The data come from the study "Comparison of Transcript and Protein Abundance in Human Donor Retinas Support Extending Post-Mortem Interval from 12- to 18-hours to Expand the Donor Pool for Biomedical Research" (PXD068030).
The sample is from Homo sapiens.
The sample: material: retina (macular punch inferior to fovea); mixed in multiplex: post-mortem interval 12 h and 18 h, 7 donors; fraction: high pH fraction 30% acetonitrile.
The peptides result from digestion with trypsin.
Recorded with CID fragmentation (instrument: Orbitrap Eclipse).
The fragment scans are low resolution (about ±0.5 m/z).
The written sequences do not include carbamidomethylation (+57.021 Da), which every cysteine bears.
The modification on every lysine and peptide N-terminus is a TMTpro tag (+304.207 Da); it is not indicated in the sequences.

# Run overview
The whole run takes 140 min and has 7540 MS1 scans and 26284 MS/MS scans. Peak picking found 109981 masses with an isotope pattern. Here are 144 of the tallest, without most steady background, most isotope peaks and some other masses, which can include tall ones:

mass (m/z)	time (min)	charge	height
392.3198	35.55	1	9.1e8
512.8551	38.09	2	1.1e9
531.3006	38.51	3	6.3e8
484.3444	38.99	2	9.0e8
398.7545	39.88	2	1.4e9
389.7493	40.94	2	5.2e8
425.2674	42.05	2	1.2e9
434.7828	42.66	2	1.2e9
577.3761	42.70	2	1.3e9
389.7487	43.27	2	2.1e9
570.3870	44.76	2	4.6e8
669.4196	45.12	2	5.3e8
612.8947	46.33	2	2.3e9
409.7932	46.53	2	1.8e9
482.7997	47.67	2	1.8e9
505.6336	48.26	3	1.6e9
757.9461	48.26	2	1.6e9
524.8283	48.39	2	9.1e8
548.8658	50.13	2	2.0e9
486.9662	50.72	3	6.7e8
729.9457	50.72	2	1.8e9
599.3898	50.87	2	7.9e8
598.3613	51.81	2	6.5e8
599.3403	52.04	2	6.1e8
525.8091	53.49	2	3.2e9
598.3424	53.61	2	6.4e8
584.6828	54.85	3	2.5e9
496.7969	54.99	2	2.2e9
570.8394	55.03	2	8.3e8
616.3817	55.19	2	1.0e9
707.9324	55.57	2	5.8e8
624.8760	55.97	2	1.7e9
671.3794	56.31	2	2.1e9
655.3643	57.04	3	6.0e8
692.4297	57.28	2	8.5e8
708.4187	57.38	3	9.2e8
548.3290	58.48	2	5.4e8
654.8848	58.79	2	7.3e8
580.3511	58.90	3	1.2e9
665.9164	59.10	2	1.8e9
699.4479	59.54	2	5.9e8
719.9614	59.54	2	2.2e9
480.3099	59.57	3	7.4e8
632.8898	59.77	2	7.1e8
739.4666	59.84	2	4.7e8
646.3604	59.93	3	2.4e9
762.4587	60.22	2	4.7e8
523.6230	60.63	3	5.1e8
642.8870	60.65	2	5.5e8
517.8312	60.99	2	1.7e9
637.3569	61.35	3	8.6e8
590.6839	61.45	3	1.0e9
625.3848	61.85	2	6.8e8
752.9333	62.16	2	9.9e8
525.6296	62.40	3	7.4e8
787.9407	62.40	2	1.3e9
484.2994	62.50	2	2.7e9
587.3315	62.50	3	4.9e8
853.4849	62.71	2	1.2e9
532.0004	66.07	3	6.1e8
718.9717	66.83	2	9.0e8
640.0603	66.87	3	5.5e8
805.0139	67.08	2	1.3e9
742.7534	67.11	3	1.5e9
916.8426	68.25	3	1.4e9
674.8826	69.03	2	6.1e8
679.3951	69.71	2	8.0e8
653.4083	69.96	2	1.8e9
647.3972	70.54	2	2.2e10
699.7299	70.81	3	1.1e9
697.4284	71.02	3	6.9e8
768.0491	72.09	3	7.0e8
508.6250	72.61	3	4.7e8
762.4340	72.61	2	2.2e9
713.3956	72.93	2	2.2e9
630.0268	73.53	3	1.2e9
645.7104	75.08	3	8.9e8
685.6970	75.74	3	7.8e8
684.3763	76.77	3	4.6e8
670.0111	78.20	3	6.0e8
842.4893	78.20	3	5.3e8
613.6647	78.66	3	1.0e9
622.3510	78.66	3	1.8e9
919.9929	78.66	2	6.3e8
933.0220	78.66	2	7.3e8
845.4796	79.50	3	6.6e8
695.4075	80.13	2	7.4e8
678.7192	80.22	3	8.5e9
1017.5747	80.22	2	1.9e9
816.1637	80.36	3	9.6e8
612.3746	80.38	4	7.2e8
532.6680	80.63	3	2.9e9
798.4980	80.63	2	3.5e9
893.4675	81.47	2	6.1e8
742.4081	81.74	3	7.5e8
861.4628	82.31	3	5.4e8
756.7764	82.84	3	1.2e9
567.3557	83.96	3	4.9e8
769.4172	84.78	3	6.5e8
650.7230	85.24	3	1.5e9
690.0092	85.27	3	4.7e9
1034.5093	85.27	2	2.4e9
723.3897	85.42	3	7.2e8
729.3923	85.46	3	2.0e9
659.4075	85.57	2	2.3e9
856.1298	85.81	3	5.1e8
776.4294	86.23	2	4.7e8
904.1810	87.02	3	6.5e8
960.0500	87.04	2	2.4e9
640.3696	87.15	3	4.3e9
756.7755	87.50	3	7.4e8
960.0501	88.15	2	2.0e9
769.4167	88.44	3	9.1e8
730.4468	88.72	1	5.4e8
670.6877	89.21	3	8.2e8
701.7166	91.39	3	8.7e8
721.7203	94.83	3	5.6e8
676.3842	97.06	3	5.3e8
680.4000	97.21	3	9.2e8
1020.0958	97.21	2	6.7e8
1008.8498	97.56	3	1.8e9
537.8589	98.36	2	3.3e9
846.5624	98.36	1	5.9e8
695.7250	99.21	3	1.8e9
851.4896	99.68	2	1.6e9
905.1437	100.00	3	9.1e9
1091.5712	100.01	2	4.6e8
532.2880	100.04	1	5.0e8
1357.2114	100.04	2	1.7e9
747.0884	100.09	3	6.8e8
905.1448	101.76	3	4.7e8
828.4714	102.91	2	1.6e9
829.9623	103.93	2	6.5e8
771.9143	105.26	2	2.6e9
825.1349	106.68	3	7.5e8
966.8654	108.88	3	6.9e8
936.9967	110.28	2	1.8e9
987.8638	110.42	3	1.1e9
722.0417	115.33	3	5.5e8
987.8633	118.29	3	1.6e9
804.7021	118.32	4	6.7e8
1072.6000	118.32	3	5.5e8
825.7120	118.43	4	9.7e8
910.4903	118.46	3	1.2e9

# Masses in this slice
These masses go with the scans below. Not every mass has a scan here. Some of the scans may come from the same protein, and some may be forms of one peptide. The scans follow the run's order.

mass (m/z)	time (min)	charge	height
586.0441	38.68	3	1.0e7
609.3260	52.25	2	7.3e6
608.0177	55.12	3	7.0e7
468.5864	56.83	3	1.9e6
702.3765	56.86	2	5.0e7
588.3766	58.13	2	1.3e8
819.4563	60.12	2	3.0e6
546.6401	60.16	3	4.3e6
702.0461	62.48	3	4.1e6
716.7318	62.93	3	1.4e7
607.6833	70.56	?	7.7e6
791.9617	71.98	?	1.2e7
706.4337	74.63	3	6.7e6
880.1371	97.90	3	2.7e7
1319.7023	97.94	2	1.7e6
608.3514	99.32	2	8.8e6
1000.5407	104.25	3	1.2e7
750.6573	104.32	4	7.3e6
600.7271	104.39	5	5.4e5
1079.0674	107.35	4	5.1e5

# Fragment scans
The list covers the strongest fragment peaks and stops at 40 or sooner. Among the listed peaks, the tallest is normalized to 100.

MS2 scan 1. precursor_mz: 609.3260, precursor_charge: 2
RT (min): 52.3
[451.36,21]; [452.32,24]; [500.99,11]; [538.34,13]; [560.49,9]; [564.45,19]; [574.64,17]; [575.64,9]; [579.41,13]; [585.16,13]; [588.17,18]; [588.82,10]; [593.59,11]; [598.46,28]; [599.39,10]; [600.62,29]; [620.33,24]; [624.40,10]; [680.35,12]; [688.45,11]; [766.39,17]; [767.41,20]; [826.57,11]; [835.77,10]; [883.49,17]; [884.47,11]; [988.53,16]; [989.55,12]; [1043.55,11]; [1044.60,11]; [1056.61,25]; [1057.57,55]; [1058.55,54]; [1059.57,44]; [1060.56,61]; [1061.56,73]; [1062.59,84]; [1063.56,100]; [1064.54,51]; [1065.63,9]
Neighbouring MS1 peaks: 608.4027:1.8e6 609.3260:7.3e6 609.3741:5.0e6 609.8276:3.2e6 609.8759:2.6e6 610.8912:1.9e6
Identified fragments:
- 766.39: y7+
- 452.32: b1+
- 883.49: b6+
- 1043.55: b7+
- 600.62: precursor-H2O++
- 884.47: b6+ isotope
Possible sequences:
- FFAGGVCR (confidence 90%)

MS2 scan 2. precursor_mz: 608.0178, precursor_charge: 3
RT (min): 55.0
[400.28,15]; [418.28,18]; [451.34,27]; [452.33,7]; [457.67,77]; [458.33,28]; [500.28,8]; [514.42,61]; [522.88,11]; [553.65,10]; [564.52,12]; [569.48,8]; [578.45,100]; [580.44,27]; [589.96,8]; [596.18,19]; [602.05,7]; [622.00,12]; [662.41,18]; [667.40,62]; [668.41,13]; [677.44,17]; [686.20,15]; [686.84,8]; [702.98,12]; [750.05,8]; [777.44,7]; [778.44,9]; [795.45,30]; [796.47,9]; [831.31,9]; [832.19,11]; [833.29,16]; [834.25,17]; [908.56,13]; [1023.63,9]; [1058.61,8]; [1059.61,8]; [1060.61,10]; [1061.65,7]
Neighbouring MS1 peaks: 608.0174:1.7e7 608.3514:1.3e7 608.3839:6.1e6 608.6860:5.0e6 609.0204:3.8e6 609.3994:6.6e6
Identified fragments:
- 451.34: y1+
- 580.44: y2+
- 667.40: y3+
- 795.45: y4+
- 908.56: y5+
- 1023.63: y6+
- 702.98: y9++
- 418.28: b1+
- 662.41: b3+
- 400.28: b4++
- 457.67: b5++
- 514.42: b6++
- 578.45: b7++
- 622.00: b8++
- 686.84: b9++
- 777.44: y4-H2O+
- 778.44: y4-NH3+
- 569.48: b7-H2O++
- 677.44: b9-H2O++
- 602.05: precursor-H2O+++
- 452.33: y1+ isotope
- 668.41: y3+ isotope
- 796.47: y4+ isotope
Possible sequences:
- IPFHDLQSEK (confidence 99%)

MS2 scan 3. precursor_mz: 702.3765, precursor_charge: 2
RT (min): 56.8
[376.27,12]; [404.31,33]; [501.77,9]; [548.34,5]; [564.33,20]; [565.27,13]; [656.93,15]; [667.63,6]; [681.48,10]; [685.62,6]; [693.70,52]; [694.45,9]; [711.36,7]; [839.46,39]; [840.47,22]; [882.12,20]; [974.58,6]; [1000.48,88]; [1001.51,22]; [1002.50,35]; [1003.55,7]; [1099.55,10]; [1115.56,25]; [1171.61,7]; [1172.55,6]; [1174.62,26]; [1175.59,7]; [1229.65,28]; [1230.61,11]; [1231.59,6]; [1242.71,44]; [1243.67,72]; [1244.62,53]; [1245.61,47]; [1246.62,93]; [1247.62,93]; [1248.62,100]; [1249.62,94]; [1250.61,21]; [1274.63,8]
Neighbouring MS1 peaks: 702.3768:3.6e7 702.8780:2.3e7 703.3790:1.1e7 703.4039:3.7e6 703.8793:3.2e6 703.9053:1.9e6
Identified fragments:
- 840.47: y6+
- 1000.48: y7+
- 404.31: b1+
- 564.33: b2+
- 711.36: b3+
- 839.46: b4+
- 1002.50: b5+
- 1115.56: b6+
- 1229.65: b7+
- 548.34: y4-NH3+
- 376.27: a1+
- 974.58: a5+
- 693.70: precursor-H2O++
- 1001.51: y7+ isotope
- 1003.55: b5+ isotope
- 1230.61: b7+ isotope
Possible sequences:
- VCFQYLNR (confidence 99%)

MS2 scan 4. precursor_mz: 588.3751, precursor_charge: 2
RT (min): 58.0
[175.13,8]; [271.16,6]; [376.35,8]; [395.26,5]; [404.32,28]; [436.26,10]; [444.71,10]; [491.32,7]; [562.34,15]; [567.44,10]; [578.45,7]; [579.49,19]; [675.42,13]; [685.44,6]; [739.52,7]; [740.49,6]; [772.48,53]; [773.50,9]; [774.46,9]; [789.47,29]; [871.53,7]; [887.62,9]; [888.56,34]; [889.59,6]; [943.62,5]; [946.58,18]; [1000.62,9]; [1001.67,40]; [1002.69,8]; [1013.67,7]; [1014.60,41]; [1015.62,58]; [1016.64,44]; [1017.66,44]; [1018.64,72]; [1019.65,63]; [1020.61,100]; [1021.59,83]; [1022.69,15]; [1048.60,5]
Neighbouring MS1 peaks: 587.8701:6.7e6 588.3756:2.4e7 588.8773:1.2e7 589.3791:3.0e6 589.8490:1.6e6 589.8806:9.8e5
Identified fragments:
- 175.13: y1+
- 685.44: y6+
- 772.48: y7+
- 404.32: b1+
- 491.32: b2+
- 562.34: b3+
- 675.42: b4+
- 789.47: b5+
- 888.56: b6+
- 1001.67: b7+
- 271.16: y2-NH3+
- 871.53: b6-NH3+
- 376.35: a1+
- 579.49: precursor-H2O++
- 773.50: y7+ isotope
- 889.59: b6+ isotope
- 1002.69: b7+ isotope
Possible sequences:
- VSALNVLR (confidence 99%)

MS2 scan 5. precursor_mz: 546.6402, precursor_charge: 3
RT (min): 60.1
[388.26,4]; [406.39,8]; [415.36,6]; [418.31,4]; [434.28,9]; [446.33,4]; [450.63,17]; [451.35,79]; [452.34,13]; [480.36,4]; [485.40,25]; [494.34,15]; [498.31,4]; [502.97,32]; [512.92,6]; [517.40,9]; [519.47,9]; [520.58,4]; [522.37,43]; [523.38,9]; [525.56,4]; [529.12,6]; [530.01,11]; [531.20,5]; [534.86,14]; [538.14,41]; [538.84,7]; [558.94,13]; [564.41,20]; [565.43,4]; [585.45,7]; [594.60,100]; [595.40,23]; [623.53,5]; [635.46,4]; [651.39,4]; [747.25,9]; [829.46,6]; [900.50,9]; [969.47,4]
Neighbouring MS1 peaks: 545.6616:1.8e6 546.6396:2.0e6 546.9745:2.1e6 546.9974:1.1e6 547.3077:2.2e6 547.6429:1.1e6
Identified fragments:
- 451.35: y1+
- 522.37: y2+
- 651.39: y3+
- 829.46: b4+
- 415.36: b4++
- 900.50: b5+
- 450.63: b5++
- 494.34: b6++
- 558.94: b7++
- 594.60: b8++
- 434.28: y1-NH3+
- 406.39: b4-H2O++
- 969.47: b6-H2O+
- 485.40: b6-H2O++
- 523.38: y2+ isotope
Possible sequences:
- FFTEASEAK (confidence 99%)

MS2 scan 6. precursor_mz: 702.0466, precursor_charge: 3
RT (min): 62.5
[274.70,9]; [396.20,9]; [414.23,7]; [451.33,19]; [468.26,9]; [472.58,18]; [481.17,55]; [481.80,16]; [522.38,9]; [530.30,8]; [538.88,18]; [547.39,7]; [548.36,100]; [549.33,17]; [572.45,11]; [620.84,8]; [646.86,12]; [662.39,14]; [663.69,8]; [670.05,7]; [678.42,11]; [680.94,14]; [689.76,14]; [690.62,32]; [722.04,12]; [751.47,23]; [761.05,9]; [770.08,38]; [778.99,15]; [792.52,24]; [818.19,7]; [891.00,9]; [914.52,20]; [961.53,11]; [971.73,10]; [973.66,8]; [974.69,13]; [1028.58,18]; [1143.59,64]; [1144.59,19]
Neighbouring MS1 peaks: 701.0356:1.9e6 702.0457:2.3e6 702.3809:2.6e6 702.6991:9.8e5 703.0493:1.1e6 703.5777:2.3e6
Identified fragments:
- 451.33: y1+
- 548.36: y2+
- 274.70: y2++
- 662.39: y3+
- 961.53: y6+
- 481.17: y6++
- 538.88: y7++
- 468.26: b1+
- 751.47: b4+
- 914.52: b5+
- 1028.58: b6+
- 1143.59: b7+
- 572.45: b7++
- 620.84: b8++
- 678.42: b9++
- 722.04: b10++
- 778.99: b11++
- 770.08: b11-H2O++
- 549.33: y2+ isotope
- 1144.59: b7+ isotope
Possible sequences:
- YLGLYNDPN(deam)SNPK (confidence 90%)

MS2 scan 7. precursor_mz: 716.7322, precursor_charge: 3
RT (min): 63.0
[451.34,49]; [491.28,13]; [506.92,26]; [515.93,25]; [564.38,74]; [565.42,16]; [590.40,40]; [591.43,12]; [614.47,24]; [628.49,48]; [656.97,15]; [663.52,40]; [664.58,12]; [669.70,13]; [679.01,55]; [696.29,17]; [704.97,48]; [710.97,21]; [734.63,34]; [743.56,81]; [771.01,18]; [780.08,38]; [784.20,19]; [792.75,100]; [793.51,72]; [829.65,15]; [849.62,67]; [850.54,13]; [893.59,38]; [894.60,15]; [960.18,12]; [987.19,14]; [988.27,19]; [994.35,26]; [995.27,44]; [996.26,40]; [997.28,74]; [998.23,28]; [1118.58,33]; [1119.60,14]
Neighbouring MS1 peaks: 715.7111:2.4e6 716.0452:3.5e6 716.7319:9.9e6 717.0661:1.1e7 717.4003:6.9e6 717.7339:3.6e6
Identified fragments:
- 451.34: y1+
- 564.38: y2+
- 663.52: y3+
- 893.59: y5+
- 515.93: y6++
- 780.08: y11++
- 829.65: y12++
- 491.28: b1+
- 590.40: b2+
- 1118.58: b7+
- 628.49: b8++
- 679.01: b9++
- 743.56: b10++
- 849.62: b12++
- 506.92: y6-H2O++
- 771.01: y11-H2O++
- 792.75: b11++ or y4+
- 710.97: precursor-H2O+++
- 565.42: y2+ isotope
- 591.43: b2+ isotope
- 664.58: y3+ isotope
- 894.60: y5+ isotope
- 1119.60: b7+ isotope
Possible sequences:
- WVPQMGDHTEVLK (confidence 99%)

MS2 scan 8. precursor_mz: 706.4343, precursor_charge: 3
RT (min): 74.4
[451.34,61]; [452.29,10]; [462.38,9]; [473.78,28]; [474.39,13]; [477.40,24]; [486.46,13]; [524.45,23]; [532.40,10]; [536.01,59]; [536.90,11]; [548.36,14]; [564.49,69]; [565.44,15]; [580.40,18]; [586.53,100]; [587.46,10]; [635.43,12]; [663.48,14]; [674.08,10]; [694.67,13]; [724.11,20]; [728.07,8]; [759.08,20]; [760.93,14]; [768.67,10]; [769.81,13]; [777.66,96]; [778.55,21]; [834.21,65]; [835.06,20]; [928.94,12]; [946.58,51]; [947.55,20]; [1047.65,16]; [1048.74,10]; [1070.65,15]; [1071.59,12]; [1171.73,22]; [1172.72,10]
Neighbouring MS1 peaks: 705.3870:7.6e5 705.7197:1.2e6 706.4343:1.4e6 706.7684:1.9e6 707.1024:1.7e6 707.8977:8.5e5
Identified fragments:
- 451.34: y1+
- 564.49: y2+
- 663.48: y3+
- 778.55: y4+
- 946.58: y6+
- 473.78: y6++
- 1047.65: y7+
- 524.45: y7++
- 674.08: y10++
- 532.40: b3+
- 486.46: b8++
- 1070.65: b9+
- 536.01: b9++
- 1171.73: b10+
- 586.53: b10++
- 728.07: b13++
- 777.66: b14++
- 834.21: b15++
- 477.40: b8-H2O++
- 768.67: b14-H2O++
- 452.29: y1+ isotope
- 565.44: y2+ isotope
- 947.55: y6+ isotope
- 1048.74: y7+ isotope
- 1071.59: b9+ isotope
- 1172.72: b10+ isotope
Possible sequences:
- AGVPAASLVTPADVIK (confidence 99%)

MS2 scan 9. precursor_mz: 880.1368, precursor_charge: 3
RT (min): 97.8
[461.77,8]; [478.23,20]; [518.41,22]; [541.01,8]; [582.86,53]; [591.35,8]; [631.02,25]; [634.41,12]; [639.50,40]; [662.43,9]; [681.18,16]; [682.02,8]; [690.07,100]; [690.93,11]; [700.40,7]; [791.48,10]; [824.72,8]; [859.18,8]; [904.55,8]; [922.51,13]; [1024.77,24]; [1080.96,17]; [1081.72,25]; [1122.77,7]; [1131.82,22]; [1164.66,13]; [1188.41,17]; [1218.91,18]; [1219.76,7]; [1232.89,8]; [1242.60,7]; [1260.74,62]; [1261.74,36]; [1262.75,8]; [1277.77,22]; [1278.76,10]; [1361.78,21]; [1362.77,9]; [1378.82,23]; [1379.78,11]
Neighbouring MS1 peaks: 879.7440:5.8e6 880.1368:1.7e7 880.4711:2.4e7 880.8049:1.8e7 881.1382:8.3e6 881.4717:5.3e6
Identified fragments:
- 478.23: y4+
- 591.35: y5+
- 662.43: y6+
- 791.48: y7+
- 904.55: y8+
- 1260.74: y12+
- 631.02: y12++
- 1361.78: y13+
- 634.41: b3+
- 922.51: b5+
- 461.77: b5++
- 1164.66: b7+
- 1277.77: b8+
- 639.50: b8++
- 1378.82: b9+
- 690.07: b9++
- 824.72: b12++
- 1024.77: b16++
- 1080.96: b17++
- 1131.82: b18++
- 1232.89: b20++
- 1122.77: b18-H2O++
- 1188.41: b19-H2O++
- 518.41: b6++ or b2-NH3+
- 859.18: y16++ or b13-H2O++
- 1261.74: y12+ isotope
- 1278.76: b8+ isotope
- 1362.77: y13+ isotope
- 1379.78: b9+ isotope
Possible sequences:
- VMVCQLEITPATSLEALTMAR (confidence 99%)

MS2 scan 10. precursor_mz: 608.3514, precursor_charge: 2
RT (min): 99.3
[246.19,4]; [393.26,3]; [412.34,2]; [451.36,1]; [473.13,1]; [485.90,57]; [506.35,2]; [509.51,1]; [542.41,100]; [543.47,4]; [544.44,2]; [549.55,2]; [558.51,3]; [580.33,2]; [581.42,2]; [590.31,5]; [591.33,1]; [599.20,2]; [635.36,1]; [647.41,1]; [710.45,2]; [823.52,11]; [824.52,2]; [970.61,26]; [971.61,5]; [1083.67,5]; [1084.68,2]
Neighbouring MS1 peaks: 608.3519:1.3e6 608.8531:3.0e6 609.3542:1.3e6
Identified fragments:
- 246.19: y2+
- 393.26: y3+
- 581.42: b2+
- 710.45: b3+
- 823.52: b4+
- 970.61: b5+
- 1083.67: b6+
- 824.52: b4+ isotope
- 971.61: b5+ isotope
- 1084.68: b6+ isotope
Possible sequences:
- YIELFLN (confidence 99%)

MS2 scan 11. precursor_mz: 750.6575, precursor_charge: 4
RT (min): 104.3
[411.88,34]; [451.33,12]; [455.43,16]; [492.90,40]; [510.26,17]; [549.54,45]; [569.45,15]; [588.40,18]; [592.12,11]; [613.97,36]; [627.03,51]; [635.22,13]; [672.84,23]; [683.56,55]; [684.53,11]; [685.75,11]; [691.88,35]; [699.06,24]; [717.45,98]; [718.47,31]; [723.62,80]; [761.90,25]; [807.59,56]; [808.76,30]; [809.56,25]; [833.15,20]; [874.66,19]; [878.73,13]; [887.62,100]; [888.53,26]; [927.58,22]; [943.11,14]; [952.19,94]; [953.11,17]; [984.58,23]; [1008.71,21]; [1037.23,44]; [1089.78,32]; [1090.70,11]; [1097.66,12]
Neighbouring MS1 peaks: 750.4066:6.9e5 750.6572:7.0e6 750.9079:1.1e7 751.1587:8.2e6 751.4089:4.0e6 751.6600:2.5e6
Identified fragments:
- 451.33: y1+
- 411.88: y4++
- 455.43: y5++
- 569.45: y7++
- 627.03: y8++
- 683.56: y9++
- 807.59: y11++
- 887.62: y12++
- 592.12: y12+++
- 952.19: y13++
- 635.22: y13+++
- 1008.71: y14++
- 672.84: y14+++
- 1037.23: y15++
- 691.88: y15+++
- 761.90: y17+++
- 717.45: b4+
- 927.58: b6+
- 984.58: b7+
- 1097.66: b8+
- 874.66: b13++
- 1089.78: b17++
- 943.11: y13-H2O++
- 588.40: y2+ or b3+
- 718.47: b4+ isotope
Possible sequences:
- GLLEPLGLECTFIDDISAYHK (confidence 99%)

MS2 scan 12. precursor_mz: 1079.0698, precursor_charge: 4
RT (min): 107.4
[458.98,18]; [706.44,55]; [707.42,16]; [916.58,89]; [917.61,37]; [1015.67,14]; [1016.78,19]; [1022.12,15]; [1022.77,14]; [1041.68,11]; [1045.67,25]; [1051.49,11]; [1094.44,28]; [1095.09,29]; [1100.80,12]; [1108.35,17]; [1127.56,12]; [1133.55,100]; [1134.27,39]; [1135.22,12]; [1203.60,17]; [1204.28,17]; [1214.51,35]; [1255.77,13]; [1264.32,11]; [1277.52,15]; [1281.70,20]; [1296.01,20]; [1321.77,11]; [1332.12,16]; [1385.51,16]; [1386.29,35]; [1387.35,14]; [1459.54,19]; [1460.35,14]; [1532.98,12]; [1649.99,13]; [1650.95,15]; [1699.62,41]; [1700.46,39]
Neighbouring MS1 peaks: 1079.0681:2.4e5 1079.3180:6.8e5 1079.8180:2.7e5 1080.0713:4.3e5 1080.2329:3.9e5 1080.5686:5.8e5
Identified fragments:
- 706.44: y4+
- 916.58: y6+
- 458.98: y6++
- 1015.67: y7+
- 1255.77: b9+
- 1214.51: b19++
- 1385.51: b22++
- 1459.54: b23++
- 1532.98: b24++
- 1649.99: b26++
- 1699.62: b27++
- 1281.70: y20-H2O++
- 1108.35: b17-H2O++
- 707.42: y4+ isotope
- 917.61: y6+ isotope
Possible sequences:
- AQQVQAPVELYSDWLTVGHVDEFM(ox)SFVPIPGTK (confidence 90%)

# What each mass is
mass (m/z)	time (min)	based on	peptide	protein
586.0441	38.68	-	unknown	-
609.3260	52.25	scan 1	FFAGGVCR	RDH12
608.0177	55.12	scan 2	IPFHDLQSEK	RDH12
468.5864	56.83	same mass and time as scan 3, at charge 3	VCFQYLNR	PADI2
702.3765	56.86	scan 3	VCFQYLNR	PADI2
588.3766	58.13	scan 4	VSALNVLR	SLC25A12
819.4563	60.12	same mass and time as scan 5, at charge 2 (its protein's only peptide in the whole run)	FFTEASEAK	ARB2A (rests on one peptide)
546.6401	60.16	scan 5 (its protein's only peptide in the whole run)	FFTEASEAK	ARB2A (rests on one peptide)
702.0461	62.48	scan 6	YLGLYNDPN(deam)SNPK	SLC25A12
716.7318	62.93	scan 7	WVPQMGDHTEVLK	HMGCL
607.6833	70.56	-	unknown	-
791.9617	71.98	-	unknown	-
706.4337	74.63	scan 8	AGVPAASLVTPADVIK	SLC25A12
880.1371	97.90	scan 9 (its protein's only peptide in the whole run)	VMVCQLEITPATSLEALTMAR	RBKS (rests on one peptide)
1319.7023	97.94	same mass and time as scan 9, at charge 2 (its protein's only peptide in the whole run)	VMVCQLEITPATSLEALTMAR	RBKS (rests on one peptide)
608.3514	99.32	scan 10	YIELFLN	HNRNPF (or a close relative)
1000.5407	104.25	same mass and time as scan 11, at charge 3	GLLEPLGLECTFIDDISAYHK	PADI2
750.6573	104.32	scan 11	GLLEPLGLECTFIDDISAYHK	PADI2
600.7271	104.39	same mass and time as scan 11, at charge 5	GLLEPLGLECTFIDDISAYHK	PADI2
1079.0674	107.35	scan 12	AQQVQAPVELYSDWLTVGHVDEFM(ox)SFVPIPGTK	PADI2

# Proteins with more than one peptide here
- Scans 1 and 2: 2 peptides of Retinol dehydrogenase 12 (RDH12, Q96NR8). These scans cover residues 25-32 and 183-192 of its 316 residues.
- Scans 3, 11 and 12: 3 peptides of Protein-arginine deiminase type-2 (PADI2, Q9Y2J8). These scans cover residues 337-344, 453-485 and 620-640 of its 665 residues.
- Scans 4, 6 and 8: 3 peptides of Electrogenic aspartate/glutamate antiporter SLC25A12, mitochondrial (SLC25A12, O75746). These scans cover residues 43-55, 466-473 and 528-543 of its 678 residues.